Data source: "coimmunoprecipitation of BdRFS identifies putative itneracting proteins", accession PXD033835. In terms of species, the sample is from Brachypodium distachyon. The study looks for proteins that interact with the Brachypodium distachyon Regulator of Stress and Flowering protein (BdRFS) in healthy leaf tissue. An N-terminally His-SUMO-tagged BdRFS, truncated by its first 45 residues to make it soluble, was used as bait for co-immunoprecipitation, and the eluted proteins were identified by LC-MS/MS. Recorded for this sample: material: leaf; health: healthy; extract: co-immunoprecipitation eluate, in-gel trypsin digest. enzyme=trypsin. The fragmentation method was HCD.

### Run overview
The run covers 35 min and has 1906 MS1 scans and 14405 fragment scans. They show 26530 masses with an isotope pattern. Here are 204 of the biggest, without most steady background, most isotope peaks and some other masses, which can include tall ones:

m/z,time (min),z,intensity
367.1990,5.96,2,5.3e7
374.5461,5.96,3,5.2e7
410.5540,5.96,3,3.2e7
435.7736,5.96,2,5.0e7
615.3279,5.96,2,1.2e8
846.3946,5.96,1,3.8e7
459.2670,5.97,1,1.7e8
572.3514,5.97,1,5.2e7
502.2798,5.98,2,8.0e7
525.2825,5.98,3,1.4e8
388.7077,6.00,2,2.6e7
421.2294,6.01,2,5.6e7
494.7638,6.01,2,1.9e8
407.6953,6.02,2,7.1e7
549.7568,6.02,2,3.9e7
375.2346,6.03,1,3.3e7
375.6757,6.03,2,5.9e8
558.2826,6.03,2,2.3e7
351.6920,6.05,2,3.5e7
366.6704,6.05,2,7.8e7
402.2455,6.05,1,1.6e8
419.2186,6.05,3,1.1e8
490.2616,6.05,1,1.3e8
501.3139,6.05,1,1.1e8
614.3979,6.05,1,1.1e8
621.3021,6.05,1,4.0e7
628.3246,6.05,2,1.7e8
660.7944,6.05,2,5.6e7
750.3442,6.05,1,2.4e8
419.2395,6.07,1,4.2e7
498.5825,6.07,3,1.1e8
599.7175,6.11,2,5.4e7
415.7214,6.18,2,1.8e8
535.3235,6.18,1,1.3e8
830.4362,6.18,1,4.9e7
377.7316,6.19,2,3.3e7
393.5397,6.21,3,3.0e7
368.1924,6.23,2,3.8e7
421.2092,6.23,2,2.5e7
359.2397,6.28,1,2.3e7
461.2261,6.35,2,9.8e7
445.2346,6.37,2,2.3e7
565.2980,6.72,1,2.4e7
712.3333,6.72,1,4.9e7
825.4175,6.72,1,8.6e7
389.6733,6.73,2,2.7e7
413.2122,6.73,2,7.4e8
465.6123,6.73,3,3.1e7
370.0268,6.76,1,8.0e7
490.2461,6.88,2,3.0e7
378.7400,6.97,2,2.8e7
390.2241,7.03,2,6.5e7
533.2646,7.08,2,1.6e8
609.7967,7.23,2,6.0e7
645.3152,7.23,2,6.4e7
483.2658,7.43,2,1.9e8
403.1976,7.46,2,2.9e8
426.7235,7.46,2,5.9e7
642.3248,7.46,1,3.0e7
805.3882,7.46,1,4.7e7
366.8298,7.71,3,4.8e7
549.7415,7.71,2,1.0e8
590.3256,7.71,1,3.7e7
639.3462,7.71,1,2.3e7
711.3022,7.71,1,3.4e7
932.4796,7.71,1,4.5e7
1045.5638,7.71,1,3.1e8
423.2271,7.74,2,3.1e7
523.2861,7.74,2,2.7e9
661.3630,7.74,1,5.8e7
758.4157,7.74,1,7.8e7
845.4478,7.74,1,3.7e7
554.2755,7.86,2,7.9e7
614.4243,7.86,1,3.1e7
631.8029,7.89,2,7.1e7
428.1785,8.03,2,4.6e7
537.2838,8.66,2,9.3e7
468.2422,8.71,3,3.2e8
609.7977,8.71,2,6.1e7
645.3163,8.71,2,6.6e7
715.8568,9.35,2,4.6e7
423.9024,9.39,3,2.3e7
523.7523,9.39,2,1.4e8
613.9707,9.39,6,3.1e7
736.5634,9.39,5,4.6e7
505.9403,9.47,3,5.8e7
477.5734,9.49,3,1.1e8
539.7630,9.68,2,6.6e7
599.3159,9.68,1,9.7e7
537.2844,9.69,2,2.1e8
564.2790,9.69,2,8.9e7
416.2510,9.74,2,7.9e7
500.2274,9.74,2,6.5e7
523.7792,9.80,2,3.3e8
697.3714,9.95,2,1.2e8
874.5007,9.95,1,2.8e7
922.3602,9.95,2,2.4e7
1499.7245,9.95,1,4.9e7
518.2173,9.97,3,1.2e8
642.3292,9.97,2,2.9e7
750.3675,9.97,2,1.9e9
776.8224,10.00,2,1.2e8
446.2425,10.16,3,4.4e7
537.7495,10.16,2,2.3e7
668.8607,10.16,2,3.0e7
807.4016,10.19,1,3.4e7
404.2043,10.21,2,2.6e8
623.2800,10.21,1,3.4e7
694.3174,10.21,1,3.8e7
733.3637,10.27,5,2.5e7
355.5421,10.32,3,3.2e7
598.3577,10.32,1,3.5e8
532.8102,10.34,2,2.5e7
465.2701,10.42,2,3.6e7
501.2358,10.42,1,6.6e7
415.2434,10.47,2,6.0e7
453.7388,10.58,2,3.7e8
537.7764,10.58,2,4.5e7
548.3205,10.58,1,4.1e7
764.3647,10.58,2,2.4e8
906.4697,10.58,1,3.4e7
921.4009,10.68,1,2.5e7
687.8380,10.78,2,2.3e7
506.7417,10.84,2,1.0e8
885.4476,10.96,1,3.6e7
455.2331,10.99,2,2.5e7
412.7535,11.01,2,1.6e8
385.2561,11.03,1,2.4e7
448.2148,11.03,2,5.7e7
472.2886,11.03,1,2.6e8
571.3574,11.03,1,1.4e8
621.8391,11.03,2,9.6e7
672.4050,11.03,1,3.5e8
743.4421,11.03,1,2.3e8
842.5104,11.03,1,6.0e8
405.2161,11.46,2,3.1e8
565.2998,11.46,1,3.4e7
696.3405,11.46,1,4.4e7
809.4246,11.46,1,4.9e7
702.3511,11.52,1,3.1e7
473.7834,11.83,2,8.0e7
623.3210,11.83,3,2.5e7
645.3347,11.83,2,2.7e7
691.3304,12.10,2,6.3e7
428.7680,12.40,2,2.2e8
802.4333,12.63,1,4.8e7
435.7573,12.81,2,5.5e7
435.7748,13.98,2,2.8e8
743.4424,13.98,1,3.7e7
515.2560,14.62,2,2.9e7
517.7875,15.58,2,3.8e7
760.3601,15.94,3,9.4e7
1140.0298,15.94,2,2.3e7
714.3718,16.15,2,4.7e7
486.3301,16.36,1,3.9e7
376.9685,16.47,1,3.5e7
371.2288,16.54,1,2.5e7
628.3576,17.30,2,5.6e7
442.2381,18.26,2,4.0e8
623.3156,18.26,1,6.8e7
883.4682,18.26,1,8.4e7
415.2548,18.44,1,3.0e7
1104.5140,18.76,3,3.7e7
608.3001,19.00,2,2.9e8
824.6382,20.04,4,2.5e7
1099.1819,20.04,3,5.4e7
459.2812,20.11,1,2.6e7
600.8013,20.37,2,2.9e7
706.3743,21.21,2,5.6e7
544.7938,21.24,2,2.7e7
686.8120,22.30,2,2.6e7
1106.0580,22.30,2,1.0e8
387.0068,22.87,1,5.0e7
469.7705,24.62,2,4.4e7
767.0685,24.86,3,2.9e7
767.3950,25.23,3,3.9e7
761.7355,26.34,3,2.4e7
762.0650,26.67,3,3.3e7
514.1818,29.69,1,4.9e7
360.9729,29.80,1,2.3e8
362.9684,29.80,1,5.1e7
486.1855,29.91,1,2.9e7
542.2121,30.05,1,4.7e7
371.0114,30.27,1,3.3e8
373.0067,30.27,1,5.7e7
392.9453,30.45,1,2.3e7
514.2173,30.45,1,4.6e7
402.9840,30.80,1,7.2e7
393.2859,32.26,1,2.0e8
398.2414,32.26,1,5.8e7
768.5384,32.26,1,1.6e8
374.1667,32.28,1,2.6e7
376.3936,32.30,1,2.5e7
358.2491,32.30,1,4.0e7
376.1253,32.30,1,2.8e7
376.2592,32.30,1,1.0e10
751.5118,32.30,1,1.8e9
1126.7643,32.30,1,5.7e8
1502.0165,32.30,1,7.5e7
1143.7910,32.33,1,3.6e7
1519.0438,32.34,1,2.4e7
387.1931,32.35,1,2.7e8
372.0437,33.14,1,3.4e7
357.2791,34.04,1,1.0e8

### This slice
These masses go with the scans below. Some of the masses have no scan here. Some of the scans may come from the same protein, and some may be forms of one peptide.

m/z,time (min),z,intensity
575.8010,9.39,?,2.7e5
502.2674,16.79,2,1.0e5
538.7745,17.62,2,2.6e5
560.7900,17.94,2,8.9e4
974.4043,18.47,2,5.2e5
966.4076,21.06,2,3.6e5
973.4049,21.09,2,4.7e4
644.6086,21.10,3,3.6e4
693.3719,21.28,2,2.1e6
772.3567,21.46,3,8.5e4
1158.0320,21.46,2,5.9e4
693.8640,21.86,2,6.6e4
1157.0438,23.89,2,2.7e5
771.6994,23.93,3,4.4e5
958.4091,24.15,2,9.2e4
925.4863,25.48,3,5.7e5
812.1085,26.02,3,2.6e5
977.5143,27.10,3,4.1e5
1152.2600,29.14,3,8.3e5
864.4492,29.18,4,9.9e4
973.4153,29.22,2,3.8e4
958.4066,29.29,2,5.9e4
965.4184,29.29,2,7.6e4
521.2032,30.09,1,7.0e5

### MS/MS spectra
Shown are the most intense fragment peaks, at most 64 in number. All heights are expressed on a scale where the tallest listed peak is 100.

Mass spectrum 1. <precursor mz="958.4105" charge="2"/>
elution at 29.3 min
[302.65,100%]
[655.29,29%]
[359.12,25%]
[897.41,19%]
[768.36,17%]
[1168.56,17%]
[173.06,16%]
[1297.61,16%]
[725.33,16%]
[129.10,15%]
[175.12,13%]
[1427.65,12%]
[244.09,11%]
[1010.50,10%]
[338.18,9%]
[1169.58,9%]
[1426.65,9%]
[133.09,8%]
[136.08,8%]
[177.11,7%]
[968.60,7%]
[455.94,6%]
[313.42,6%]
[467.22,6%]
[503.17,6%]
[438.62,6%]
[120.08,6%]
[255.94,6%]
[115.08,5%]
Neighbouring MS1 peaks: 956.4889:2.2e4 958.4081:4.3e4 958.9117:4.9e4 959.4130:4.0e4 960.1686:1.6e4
Interpreted peaks: 175.12: y1 +R, 338.18: y2 +Y, 467.22: y3 +E, 655.29: y5 +GM, 768.36: y6 +I, 897.41: y7 +E, 1010.50: y8 +L, 1168.56: y10 +GT, 1297.61: y11 +E, 1426.65: y12 +E, 173.06: b2 +DG, 244.09: b3 +A, 359.12: b4 +D, 136.08: Imm-Y, 1427.65: y12 iso1
Candidates, best first:
1) DGADMEEGTLEIGMEYR	99%

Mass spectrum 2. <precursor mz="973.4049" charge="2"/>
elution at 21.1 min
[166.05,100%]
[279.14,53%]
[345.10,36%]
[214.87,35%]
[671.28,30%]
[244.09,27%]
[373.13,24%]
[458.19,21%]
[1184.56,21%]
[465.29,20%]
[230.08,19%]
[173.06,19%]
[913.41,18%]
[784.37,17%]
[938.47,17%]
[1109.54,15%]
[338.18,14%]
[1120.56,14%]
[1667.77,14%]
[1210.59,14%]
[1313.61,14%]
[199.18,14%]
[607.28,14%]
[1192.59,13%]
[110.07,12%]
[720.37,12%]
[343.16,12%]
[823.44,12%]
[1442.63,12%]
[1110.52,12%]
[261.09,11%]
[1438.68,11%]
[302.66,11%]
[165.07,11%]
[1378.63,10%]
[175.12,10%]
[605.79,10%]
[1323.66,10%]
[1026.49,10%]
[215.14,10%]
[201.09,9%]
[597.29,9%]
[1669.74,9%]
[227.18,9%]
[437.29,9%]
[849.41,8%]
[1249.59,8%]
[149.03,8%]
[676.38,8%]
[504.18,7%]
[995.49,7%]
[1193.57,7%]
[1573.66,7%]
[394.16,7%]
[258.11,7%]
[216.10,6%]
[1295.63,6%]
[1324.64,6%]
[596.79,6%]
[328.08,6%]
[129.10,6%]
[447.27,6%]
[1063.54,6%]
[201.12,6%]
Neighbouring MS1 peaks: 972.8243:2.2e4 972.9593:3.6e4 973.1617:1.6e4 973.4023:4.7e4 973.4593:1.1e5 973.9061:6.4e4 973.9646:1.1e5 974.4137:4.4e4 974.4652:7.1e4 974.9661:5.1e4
Interpreted peaks: 175.12: y1 +R, 338.18: y2 +Y, 671.28: y5 +GM(ox)E, 784.37: y6 +I, 913.41: y7 +E, 1026.49: y8 +L, 1184.56: y10 +GT, 1313.61: y11 +E, 173.06: b2 +DG, 244.09: b3 +A, 373.13: b4 +E, 504.18: b5 +M, 607.28: y5-CH4SO, 720.37: y6-CH4SO, 849.41: y7-CH4SO, 1063.54: y9-CH4SO, 1109.54: y9-H2O, 1110.52: y9-NH3, 1120.56: y10-CH4SO, 216.10: a3, 258.11: int GAE
Candidates, best first:
1) DGAEMEEGTLEIGM(ox)EYR	90%

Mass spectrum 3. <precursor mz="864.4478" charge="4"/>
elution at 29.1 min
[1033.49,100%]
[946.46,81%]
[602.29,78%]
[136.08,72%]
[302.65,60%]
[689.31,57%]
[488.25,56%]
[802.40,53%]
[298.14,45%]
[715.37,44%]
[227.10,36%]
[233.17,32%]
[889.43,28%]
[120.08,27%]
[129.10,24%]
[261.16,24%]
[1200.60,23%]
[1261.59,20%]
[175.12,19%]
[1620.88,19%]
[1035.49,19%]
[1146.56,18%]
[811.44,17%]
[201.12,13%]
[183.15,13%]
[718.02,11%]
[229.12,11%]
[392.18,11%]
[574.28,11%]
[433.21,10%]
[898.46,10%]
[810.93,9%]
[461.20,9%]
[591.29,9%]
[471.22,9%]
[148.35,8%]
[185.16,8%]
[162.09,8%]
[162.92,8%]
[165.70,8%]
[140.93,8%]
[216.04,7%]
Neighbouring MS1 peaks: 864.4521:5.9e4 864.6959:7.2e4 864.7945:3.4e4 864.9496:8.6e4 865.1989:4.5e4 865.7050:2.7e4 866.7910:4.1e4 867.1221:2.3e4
Interpreted peaks: 175.12: y1 +R, 488.25: y4 +PSE, 602.29: y5 +N, 715.37: y6 +I, 802.40: y7 +S, 889.43: y8 +S, 946.46: y9 +G, 1033.49: y10 +S, 1146.56: y11 +I, 1261.59: y12 +D, 261.16: b2 +IF, 1200.60: b12, 1620.88: b16, 810.93: b16 2+, 471.22: y4-NH3, 233.17: a2, 201.12: int IS, 227.10: int PE, 229.12: int ID, 298.14: int PEA, 392.18: int YLD, 461.20: int PEAY, 574.28: int PEAYL, 689.31: int PEAYLD, 120.08: Imm-F, 136.08: Imm-Y, 811.44: b16 2+ iso1
Candidates, best first:
1) IFNGSGKPIDNGPPILPEAYLDISGSSINPSER	90%

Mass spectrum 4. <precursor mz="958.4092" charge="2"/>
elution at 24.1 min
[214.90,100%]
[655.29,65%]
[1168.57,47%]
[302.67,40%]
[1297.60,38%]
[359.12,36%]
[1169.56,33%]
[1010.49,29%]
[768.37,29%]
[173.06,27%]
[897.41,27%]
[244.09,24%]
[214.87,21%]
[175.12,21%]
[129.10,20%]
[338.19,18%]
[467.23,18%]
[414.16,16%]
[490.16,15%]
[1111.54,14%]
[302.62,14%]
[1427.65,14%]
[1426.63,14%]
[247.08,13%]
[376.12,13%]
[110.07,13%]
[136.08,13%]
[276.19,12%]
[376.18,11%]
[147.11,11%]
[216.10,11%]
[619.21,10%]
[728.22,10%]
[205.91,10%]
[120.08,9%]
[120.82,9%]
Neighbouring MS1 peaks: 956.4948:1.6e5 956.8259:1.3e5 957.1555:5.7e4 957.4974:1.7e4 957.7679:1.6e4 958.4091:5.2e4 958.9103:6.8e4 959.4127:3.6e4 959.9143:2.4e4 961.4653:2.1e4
The same precursor as scan 1, but 5 min earlier. The peaks in common include scan 1's y3, y5, y6, y7, y8, y10, y11 and y12.
Interpreted peaks: 175.12: y1 +R, 338.19: y2 +Y, 467.23: y3 +E, 655.29: y5 +GM, 768.37: y6 +I, 897.41: y7 +E, 1010.49: y8 +L, 1111.54: y9 +T, 1168.57: y10 +G, 1297.60: y11 +E, 1426.63: y12 +E, 173.06: b2 +DG, 244.09: b3 +A, 359.12: b4 +D, 490.16: b5 +M, 619.21: b6 +E, 216.10: a3, 247.08: int DM, 136.08: Imm-Y, 1427.65: y12 iso1
Candidates, best first:
1) DGADMEEGTLEIGMEYR	99%

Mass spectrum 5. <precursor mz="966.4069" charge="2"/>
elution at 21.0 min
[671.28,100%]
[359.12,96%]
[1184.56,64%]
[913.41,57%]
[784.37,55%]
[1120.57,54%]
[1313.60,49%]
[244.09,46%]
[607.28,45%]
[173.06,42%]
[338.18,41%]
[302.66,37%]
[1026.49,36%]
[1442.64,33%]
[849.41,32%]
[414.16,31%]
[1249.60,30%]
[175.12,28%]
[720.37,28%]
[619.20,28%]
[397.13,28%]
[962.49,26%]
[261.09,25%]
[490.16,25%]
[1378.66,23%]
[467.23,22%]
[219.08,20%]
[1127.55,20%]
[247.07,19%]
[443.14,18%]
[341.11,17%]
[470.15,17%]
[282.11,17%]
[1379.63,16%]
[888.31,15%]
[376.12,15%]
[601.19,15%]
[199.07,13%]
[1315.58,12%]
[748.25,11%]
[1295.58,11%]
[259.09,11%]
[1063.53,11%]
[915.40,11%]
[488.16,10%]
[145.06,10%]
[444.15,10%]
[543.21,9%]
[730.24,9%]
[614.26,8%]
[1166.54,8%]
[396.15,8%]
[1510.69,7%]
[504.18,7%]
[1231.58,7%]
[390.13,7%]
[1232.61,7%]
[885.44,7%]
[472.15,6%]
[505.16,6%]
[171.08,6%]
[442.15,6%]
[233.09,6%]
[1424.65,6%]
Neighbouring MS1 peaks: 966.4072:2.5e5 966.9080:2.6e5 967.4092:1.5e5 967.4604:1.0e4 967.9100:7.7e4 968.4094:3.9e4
Compared with scan 1, the neutral mass is about 15.99 Da heavier. Shared peaks include that scan's b2, b3, b4, y1, y2 and y3. Moved by the same mass: that scan's y5 to 671.28, y6 to 784.37, y7 to 913.41, y8 to 1026.49, y10 to 1184.56.
Interpreted peaks: 175.12: y1 +R, 338.18: y2 +Y, 467.23: y3 +E, 614.26: y4 +M(ox), 671.28: y5 +G, 784.37: y6 +I, 913.41: y7 +E, 1026.49: y8 +L, 1127.55: y9 +T, 1184.56: y10 +G, 1313.60: y11 +E, 1442.64: y12 +E, 173.06: b2 +DG, 244.09: b3 +A, 359.12: b4 +D, 490.16: b5 +M, 619.20: b6 +E, 748.25: b7 +E, 607.28: y5-CH4SO, 720.37: y6-CH4SO, 849.41: y7-CH4SO, 962.49: y8-CH4SO, 1120.57: y10-CH4SO, 1166.54: y10-H2O, 1249.60: y11-CH4SO, 1295.58: y11-H2O, 1424.65: y12-H2O, 341.11: b4-H2O, 472.15: b5-H2O, 601.19: b6-H2O, 730.24: b7-H2O, 888.31: b9-H2O, 145.06: a2, 219.08: int DM-CO, 233.09: int ME-CO, 247.07: int DM, 259.09: int EE, 261.09: int ME, 376.12: int DME, 390.13: int MEE
Candidates, best first:
1) DGADMEEGTLEIGM(ox)EYR	99%

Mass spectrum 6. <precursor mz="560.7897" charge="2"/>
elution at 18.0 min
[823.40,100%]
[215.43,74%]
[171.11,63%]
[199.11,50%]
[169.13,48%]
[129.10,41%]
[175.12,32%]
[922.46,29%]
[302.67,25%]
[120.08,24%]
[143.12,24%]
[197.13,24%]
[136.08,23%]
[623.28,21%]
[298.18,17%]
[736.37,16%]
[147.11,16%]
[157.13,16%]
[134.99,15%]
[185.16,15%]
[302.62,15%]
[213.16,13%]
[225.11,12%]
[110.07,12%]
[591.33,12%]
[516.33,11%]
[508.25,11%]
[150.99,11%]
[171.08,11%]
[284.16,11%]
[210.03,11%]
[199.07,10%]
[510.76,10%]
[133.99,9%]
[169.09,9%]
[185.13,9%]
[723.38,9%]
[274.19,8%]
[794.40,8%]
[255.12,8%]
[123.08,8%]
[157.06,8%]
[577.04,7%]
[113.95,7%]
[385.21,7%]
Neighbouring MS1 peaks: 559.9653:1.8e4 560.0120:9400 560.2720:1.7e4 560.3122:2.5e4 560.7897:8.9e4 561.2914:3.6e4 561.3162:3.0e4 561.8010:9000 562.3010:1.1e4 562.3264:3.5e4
Interpreted peaks: 175.12: y1 +R, 508.25: y4 +M(diox)LG, 623.28: y5 +D, 736.37: y6 +L, 823.40: y7 +S, 922.46: y8 +V, 199.11: b2 +TP, 298.18: b3 +V, 385.21: b4 +S, 171.11: a2, 284.16: int PVS
Candidates, best first:
1) TPVSLDM(diox)LGR	85%

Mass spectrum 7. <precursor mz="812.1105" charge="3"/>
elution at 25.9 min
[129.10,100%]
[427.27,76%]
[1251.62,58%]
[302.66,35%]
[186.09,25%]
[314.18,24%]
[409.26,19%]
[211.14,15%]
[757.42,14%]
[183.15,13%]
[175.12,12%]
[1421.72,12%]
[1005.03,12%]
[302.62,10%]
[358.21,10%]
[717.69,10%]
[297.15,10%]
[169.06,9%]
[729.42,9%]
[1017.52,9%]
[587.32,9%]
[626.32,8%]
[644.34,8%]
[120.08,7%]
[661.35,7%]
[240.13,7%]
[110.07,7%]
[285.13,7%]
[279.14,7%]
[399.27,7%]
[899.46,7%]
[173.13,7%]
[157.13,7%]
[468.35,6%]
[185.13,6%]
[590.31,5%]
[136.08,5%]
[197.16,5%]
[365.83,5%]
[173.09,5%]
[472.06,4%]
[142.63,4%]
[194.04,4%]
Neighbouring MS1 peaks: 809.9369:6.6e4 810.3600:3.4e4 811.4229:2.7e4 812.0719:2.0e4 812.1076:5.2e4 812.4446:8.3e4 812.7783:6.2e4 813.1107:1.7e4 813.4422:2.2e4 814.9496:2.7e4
Interpreted peaks: 175.12: y1 +R, 590.31: y5, 661.35: y6 +A, 1017.52: y9 +NEI, 1251.62: y11 +PH, 626.32: y11 2+, 1421.72: y13 +GL, 899.46: y17 2+, 186.09: b2 +GQ, 314.18: b3 +K, 427.27: b4 +I, 169.06: b2-NH3, 297.15: b3-NH3, 409.26: b4-H2O, 757.42: b15-H2O 2+, 399.27: a4, 157.13: int IA-CO, 183.15: int IP-CO, 185.13: int IA, 211.14: int IP, 358.21: int PLF, 587.32: int PLFSAA, 110.07: Imm-H, 120.08: Imm-F
Candidates, best first:
1) GQKIPLFSAAGLPHNEIAAQICR	90%

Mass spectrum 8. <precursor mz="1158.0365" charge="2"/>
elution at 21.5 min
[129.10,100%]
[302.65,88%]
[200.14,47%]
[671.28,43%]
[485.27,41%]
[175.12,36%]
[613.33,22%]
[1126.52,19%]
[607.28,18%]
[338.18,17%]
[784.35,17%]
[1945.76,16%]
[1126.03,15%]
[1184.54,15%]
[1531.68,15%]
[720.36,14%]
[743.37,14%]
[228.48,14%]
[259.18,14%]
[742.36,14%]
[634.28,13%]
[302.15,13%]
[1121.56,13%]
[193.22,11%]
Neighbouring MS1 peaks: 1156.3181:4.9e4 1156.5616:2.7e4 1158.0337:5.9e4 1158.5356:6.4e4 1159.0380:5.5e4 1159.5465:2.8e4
Compared with scan 2, this peptide measures about 369.26 Da heavier. Shared peaks include that scan's y1, y2, y5, y6 and y10.
Interpreted peaks: 175.12: y1 +R, 338.18: y2 +Y, 671.28: y5 +GM(ox)E, 784.35: y6 +I, 1184.54: y10, 485.27: b5, 613.33: b7 +GA, 742.36: b8 +E, 1531.68: b15, 607.28: y5-CH4SO, 720.36: y6-CH4SO
Candidates, best first:
1) GLAKDGAEMEEGTLEIGM(ox)EYR	90%

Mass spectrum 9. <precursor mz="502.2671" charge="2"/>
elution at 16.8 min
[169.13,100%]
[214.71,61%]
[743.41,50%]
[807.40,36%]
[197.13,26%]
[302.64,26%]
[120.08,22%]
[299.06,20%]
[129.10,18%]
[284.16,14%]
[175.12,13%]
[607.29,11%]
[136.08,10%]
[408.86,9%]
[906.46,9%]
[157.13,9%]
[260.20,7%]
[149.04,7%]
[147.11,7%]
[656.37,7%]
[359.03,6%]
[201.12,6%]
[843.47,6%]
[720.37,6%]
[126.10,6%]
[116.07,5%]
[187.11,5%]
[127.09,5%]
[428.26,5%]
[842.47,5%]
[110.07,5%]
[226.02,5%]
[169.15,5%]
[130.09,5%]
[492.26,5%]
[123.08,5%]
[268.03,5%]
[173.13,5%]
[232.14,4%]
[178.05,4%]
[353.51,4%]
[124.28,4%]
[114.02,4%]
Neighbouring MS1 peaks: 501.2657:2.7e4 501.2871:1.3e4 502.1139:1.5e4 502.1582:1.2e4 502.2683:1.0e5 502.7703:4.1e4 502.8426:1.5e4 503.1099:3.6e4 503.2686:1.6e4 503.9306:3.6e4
Interpreted peaks: 175.12: y1 +R, 232.14: y2 +G, 492.26: y4 +M(ox)L, 607.29: y5 +D, 720.37: y6 +L, 807.40: y7 +S, 906.46: y8 +V, 197.13: b2 +PV, 284.16: b3 +S, 428.26: y4-CH4SO, 743.41: y7-CH4SO, 842.47: y8-CH4SO, 169.13: a2
Candidates, best first:
1) PVSLDM(ox)LGR	99%

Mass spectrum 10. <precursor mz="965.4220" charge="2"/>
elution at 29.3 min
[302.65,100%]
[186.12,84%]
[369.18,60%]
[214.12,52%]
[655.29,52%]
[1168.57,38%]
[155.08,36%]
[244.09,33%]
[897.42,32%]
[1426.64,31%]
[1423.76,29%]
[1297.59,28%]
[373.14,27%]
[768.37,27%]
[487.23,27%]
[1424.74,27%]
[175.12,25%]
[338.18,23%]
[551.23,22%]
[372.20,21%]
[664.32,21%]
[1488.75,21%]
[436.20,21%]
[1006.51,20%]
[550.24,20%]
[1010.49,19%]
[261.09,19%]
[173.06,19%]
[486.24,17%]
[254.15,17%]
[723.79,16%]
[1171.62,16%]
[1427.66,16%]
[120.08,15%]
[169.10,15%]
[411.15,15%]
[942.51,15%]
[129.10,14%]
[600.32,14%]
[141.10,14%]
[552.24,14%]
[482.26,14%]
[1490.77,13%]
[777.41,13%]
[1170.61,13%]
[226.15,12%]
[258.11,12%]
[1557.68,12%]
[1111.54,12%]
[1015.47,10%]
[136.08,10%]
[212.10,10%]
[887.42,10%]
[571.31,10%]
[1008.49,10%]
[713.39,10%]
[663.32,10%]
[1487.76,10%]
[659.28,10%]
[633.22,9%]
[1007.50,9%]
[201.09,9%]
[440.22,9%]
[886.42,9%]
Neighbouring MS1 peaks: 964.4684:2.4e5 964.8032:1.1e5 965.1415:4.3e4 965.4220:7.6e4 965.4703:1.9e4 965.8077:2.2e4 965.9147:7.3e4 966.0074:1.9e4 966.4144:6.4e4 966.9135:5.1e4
Compared with scan 2, the neutral mass is about 15.97 Da lighter. Recurring here: that scan's b2, b3, b4, y1 and y2. Moved by the same mass: that scan's y7 to 897.42, y10 to 1168.57.
Interpreted peaks: 175.12: y1 +R, 338.18: y2 +Y, 655.29: y5 +GME, 768.37: y6 +I, 897.42: y7 +E, 1010.49: y8 +L, 1111.54: y9 +T, 1168.57: y10 +G, 1297.59: y11 +E, 1426.64: y12 +E, 1557.68: y13 +M, 173.06: b2 +DG, 244.09: b3 +A, 373.14: b4 +E, 633.22: b6 +ME, 258.11: int GAE, 136.08: Imm-Y
Candidates, best first:
1) DGAEMEEGTLEIGMEYR	99%

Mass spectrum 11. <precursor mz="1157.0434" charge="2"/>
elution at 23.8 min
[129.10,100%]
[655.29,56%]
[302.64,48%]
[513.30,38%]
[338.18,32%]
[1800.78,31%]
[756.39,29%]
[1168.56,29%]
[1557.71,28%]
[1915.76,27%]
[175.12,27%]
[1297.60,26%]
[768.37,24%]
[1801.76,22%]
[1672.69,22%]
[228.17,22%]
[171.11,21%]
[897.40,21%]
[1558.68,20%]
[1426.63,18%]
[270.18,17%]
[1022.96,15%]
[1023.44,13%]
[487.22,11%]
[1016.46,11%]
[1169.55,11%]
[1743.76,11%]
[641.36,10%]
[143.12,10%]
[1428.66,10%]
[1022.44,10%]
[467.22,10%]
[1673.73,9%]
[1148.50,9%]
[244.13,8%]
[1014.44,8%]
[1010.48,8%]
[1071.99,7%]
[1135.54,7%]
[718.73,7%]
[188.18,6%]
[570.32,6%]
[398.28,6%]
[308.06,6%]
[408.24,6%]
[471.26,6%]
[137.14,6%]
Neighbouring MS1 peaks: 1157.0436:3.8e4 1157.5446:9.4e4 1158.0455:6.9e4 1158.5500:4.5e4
Against scan 1, the neutral mass is about 397.27 Da heavier. The peaks in common include that scan's y3, y5, y6, y7, y8, y10, y11 and y12. Shifted by that mass: scan 1's b2 to 570.32 (b6 here), b3 to 641.36 (b7 here), b4 to 756.39 (b8 here).
Interpreted peaks: 175.12: y1 +R, 338.18: y2 +Y, 467.22: y3 +E, 655.29: y5 +GM, 768.37: y6 +I, 897.40: y7 +E, 1010.48: y8 +L, 1168.56: y10 +GT, 1297.60: y11 +E, 1426.63: y12 +E, 1557.71: y13 +M, 1672.69: y14 +D, 1743.76: y15 +A, 1800.78: y16 +G, 1022.44: y18 2+ +KD, 1071.99: y19 2+ +V, 171.11: b2 +GL, 270.18: b3 +V, 398.28: b4 +K, 513.30: b5 +D, 570.32: b6 +G, 641.36: b7 +A, 756.39: b8 +D, 1016.46: b10 +ME, 143.12: a2, 228.17: int VK, 244.13: int KD
Candidates, best first:
1) GLVKDGADMEEGTLEIGMEYR	99%

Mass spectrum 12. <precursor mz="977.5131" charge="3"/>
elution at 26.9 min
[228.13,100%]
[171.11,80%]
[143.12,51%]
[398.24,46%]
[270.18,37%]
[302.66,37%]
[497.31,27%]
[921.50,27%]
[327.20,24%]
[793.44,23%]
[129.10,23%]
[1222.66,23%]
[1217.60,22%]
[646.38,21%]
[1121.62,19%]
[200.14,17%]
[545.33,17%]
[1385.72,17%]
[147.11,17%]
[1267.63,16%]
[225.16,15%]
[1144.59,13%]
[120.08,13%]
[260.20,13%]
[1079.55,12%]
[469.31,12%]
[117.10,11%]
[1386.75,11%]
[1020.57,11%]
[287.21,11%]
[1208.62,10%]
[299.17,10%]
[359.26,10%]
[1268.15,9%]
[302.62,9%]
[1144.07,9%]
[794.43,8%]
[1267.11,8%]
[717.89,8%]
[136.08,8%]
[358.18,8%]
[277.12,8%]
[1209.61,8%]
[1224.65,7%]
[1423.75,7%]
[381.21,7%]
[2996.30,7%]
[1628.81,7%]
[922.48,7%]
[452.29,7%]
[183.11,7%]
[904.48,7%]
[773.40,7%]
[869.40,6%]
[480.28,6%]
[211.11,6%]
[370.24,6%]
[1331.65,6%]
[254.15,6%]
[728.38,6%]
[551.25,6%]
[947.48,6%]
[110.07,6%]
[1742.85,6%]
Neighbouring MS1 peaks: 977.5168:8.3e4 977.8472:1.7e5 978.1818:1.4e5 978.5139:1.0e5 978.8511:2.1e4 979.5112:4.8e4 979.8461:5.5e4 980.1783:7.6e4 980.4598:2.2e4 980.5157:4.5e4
Interpreted peaks: 147.11: y1 +K, 260.20: y2 +L, 359.26: y3 +V, 545.33: y5 +GE, 646.38: y6 +T, 793.44: y7 +F, 921.50: y8 +Q, 1020.57: y9 +V, 1121.62: y10 +T, 1222.66: y11 +T, 1385.72: y12 +Y, 1079.55: y20 2+, 1144.07: y21 2+ +E, 1217.60: y22 2+ +F, 171.11: b2 +AV, 270.18: b3 +V, 398.24: b4 +Q, 497.31: b5 +V, 773.40: b15 2+, 129.10: y1-H2O, 904.48: y8-NH3, 1208.62: y22-H2O 2+, 381.21: b4-NH3, 480.28: b5-NH3, 143.12: a2, 370.24: a4, 469.31: a5, 200.14: int VQ-CO, 228.13: int VQ, 327.20: int VVQ, 120.08: Imm-F, 136.08: Imm-Y
Candidates, best first:
1) AVVQVFEGTSGIDNKYTTVQFTGEVLK	99%

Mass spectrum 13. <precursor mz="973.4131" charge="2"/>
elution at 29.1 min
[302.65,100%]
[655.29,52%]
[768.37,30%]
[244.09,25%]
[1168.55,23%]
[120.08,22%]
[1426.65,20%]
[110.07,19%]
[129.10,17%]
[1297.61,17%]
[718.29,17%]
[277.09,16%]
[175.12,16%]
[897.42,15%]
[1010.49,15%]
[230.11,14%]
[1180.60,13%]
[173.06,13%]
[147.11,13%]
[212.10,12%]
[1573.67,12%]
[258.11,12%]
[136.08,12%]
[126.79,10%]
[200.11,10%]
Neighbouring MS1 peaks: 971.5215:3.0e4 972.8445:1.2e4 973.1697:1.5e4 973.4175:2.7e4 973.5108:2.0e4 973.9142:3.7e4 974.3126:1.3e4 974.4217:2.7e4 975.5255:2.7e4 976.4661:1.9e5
The same precursor as scan 2, but 8 min later. A modification may sit on another residue here, which would move the fragments between the two sites. The peaks in common include scan 2's b2, b3 and y1.
Interpreted peaks: 175.12: y1 +R, 655.29: y5, 768.37: y6 +I, 897.42: y7 +E, 1010.49: y8 +L, 1168.55: y10 +GT, 1297.61: y11 +E, 1426.65: y12 +E, 1573.67: y13 +M(ox), 173.06: b2 +DG, 244.09: b3 +A, 277.09: int EM(ox), 136.08: Imm-Y
Candidates, best first:
1) DGAEM(ox)EEGTLEIGMEYR	99%

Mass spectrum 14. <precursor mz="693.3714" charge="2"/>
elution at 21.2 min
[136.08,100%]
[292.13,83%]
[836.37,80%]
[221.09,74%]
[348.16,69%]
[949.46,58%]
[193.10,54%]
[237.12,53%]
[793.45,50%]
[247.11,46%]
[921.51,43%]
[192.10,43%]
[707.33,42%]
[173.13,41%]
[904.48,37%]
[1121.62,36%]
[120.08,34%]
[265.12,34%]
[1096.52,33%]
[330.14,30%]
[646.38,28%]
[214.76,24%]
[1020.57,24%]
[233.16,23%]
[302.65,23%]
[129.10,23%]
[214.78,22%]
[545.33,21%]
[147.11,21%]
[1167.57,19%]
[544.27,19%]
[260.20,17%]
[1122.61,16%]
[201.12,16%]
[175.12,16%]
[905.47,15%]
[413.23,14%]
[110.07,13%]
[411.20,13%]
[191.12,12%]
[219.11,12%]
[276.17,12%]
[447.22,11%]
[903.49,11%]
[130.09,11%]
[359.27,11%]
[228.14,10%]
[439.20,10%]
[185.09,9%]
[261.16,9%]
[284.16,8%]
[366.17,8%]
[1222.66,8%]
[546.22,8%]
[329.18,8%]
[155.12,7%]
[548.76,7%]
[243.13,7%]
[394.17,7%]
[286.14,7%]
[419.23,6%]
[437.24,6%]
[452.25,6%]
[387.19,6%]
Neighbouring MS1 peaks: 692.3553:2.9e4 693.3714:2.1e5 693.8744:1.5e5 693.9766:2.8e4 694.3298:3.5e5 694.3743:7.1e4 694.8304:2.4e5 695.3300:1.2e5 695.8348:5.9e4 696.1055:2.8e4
Relative to scan 12, this peptide measures about 1544.79 Da lighter. Shared peaks include scan 12's y3, y5, y6, y7, y8, y9, y10 and y11.
Interpreted peaks: 147.11: y1 +K, 260.20: y2 +L, 359.27: y3 +V, 545.33: y5 +GE, 646.38: y6 +T, 793.45: y7 +F, 921.51: y8 +Q, 1020.57: y9 +V, 1121.62: y10 +T, 1222.66: y11 +T, 265.12: b2 +YT, 366.17: b3 +T, 129.10: y1-H2O, 130.09: y1-NH3, 903.49: y8-H2O, 904.48: y8-NH3, 452.25: y8-H2O 2+, 247.11: b2-H2O, 348.16: b3-H2O, 447.22: b4-H2O, 237.12: a2, 173.13: int TV-CO, 201.12: int TV, 228.14: int VQ, 286.14: int GEV, 329.18: int TVQ, 387.19: int TGEV, 120.08: Imm-F, 136.08: Imm-Y
Candidates, best first:
1) YTTVQFTGEVLK	99%

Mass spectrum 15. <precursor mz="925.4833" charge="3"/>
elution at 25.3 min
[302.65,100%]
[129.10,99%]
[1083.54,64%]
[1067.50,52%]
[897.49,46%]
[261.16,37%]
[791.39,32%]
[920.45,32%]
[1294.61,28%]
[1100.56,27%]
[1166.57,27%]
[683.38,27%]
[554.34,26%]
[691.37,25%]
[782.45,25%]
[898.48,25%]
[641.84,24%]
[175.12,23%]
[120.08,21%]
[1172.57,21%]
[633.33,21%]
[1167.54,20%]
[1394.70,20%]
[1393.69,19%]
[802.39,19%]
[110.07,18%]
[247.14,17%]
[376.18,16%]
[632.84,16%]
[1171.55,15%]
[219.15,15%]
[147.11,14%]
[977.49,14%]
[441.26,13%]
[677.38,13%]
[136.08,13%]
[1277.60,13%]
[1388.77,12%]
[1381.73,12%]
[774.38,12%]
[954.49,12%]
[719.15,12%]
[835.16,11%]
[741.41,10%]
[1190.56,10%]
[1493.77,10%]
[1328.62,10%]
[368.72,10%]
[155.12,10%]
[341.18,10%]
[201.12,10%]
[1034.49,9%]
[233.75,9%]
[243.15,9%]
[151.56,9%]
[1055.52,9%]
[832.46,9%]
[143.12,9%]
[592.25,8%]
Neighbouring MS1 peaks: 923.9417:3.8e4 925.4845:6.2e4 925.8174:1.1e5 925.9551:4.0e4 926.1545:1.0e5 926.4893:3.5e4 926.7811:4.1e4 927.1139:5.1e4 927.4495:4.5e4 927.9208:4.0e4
Interpreted peaks: 147.11: y1 +K, 261.16: y2 +N, 376.18: y3 +D, 633.33: y6 +SGI, 791.39: y8 +GT, 920.45: y9 +E, 1067.50: y10 +F, 1166.57: y11 +V, 1294.61: y12 +Q, 1393.69: y13 +V, 441.26: b4, 554.34: b5 +L, 683.38: b6 +E, 782.45: b7 +V, 897.49: b8 +D, 954.49: b9 +G, 1083.54: b10 +E, 641.84: b12 2+ +KA, 1381.73: b13 +V, 691.37: b13 2+, 129.10: y1-H2O, 243.15: y2-H2O, 774.38: y8-NH3, 1277.60: y12-NH3, 632.84: b12-H2O 2+, 219.15: int VF-CO, 247.14: int VF, 120.08: Imm-F, 1394.70: y13 iso1
Candidates, best first:
1) RGQVLEVDGEKAVVQVFEGTSGIDNK	99%

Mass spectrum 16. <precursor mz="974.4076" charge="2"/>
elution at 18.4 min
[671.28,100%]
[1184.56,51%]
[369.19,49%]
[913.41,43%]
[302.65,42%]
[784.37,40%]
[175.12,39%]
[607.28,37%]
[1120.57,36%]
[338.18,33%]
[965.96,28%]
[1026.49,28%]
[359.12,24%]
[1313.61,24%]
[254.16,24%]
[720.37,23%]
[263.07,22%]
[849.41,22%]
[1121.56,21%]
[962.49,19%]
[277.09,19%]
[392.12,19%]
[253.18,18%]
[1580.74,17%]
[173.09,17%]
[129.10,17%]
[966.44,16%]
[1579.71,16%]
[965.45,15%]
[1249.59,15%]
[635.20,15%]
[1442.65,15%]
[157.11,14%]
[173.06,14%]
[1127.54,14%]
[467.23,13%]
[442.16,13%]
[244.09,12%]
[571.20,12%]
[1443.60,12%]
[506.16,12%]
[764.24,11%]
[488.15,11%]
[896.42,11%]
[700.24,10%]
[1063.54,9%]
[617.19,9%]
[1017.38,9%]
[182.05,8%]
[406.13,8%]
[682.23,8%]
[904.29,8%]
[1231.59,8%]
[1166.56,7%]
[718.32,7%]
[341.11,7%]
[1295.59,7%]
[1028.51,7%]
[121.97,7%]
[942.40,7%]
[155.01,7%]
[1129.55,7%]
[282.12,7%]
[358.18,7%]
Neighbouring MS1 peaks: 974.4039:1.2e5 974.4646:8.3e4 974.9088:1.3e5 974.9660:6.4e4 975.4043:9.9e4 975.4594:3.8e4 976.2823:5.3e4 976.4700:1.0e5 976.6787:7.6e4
Against scan 5, this peptide measures about 16.00 Da heavier. Shared peaks include scan 5's y5, y6, y7, y8, y9, y10, y11 and y12. Moved by the same mass: that scan's b5 to 506.16, b6 to 635.20, b7 to 764.24.
Interpreted peaks: 175.12: y1 +R, 338.18: y2 +Y, 467.23: y3 +E, 671.28: y5 +GM(ox), 784.37: y6 +I, 913.41: y7 +E, 1026.49: y8 +L, 1127.54: y9 +T, 1184.56: y10 +G, 1313.61: y11 +E, 1442.65: y12 +E, 173.06: b2 +DG, 244.09: b3 +A, 359.12: b4 +D, 506.16: b5 +M(ox), 635.20: b6 +E, 764.24: b7 +E, 157.11: y1-H2O, 607.28: y5-CH4SO, 720.37: y6-CH4SO, 849.41: y7-CH4SO, 962.49: y8-CH4SO, 1063.54: y9-CH4SO, 1166.56: y10-H2O, 1295.59: y11-H2O, 341.11: b4-H2O, 442.16: b5-CH4SO, 488.15: b5-H2O, 571.20: b6-CH4SO, 617.19: b6-H2O, 700.24: b7-CH4SO, 904.29: b9-H2O, 1017.38: b10-H2O, 942.40: prec-CH4SO 2+, 263.07: int DM(ox), 277.09: int M(ox)E
Candidates, best first:
1) DGADM(ox)EEGTLEIGM(ox)EYR	99%

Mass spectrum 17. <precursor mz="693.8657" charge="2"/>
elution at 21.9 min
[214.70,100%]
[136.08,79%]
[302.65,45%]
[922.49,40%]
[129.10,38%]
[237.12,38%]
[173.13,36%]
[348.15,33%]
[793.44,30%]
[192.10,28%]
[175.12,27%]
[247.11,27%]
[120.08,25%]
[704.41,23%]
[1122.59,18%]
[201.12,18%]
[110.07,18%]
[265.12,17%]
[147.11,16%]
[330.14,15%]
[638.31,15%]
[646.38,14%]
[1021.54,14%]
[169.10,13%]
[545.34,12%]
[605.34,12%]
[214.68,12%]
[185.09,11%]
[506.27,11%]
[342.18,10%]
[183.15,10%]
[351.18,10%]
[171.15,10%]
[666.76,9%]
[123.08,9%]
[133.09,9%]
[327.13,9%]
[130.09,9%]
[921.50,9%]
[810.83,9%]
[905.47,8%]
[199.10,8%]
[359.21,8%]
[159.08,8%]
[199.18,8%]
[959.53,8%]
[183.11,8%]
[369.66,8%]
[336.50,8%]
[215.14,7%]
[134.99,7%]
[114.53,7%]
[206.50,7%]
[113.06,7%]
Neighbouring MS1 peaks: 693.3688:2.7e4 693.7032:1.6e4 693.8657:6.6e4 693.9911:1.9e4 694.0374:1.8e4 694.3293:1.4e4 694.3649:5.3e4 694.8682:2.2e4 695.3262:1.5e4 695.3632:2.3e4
Relative to scan 14, this peptide measures about 0.99 Da heavier. The peaks in common include scan 14's b2, y1, y5, y6 and y7. Moved by the same mass: that scan's y8 to 922.49, y9 to 1021.54, y10 to 1122.59.
Interpreted peaks: 147.11: y1 +K, 545.34: y5, 646.38: y6 +T, 793.44: y7 +F, 922.49: y8 +Q(deam), 1021.54: y9 +V, 1122.59: y10 +T, 265.12: b2 +YT, 129.10: y1-H2O, 130.09: y1-NH3, 905.47: y8-NH3, 247.11: b2-H2O, 348.15: b3-H2O, 237.12: a2, 120.08: Imm-F, 136.08: Imm-Y
Candidates, best first:
1) YTTVQ(deam)FTGEVLK	99%

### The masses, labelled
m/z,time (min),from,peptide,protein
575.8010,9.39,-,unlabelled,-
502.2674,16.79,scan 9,PVSLDM(ox)LGR,Vacuolar proton pump subunit B (I1GXV6)
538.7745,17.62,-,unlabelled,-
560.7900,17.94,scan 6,TPVSLDM(diox)LGR,Vacuolar proton pump subunit B (I1GXV6)
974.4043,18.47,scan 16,DGADM(ox)EEGTLEIGM(ox)EYR,Vacuolar proton pump subunit B (I1GXV6)
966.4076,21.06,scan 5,DGADMEEGTLEIGM(ox)EYR,Vacuolar proton pump subunit B (I1GXV6)
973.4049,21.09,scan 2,DGAEMEEGTLEIGM(ox)EYR,a variant or close relative of Vacuolar proton pump subunit B (I1GXV6)
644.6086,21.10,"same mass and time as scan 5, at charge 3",DGADMEEGTLEIGM(ox)EYR,Vacuolar proton pump subunit B (I1GXV6)
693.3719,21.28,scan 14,YTTVQFTGEVLK,Vacuolar proton pump subunit B (I1GXV6)
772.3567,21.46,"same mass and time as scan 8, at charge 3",GLAKDGAEMEEGTLEIGM(ox)EYR,a variant or close relative of Vacuolar proton pump subunit B (I1GXV6)
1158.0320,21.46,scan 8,GLAKDGAEMEEGTLEIGM(ox)EYR,a variant or close relative of Vacuolar proton pump subunit B (I1GXV6)
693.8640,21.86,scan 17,YTTVQ(deam)FTGEVLK,Vacuolar proton pump subunit B (I1GXV6)
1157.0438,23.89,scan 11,GLVKDGADMEEGTLEIGMEYR,Vacuolar proton pump subunit B (I1GXV6)
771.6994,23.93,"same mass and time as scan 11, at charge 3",GLVKDGADMEEGTLEIGMEYR,Vacuolar proton pump subunit B (I1GXV6)
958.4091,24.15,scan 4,DGADMEEGTLEIGMEYR,Vacuolar proton pump subunit B (I1GXV6)
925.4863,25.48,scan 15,RGQVLEVDGEKAVVQVFEGTSGIDNK,Vacuolar proton pump subunit B (I1GXV6)
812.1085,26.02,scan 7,GQKIPLFSAAGLPHNEIAAQICR,Vacuolar proton pump subunit B (I1GXV6)
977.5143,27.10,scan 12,AVVQVFEGTSGIDNKYTTVQFTGEVLK,Vacuolar proton pump subunit B (I1GXV6)
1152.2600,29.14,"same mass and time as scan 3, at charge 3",IFNGSGKPIDNGPPILPEAYLDISGSSINPSER,Vacuolar proton pump subunit B (I1GXV6)
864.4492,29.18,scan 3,IFNGSGKPIDNGPPILPEAYLDISGSSINPSER,Vacuolar proton pump subunit B (I1GXV6)
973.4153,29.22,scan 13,DGAEM(ox)EEGTLEIGMEYR,a variant or close relative of Vacuolar proton pump subunit B (I1GXV6)
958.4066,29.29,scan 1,DGADMEEGTLEIGMEYR,Vacuolar proton pump subunit B (I1GXV6)
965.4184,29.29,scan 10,DGAEMEEGTLEIGMEYR,a variant or close relative of Vacuolar proton pump subunit B (I1GXV6)
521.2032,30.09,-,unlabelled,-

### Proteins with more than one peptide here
- Scans 1, 2, 3, 4, 5, 6, 7, 8, 9, 10, 11, 12, 13, 14, 15, 16 and 17: 11 peptides of Vacuolar proton pump subunit B (LOC100835507, I1GXV6) or of its close relatives.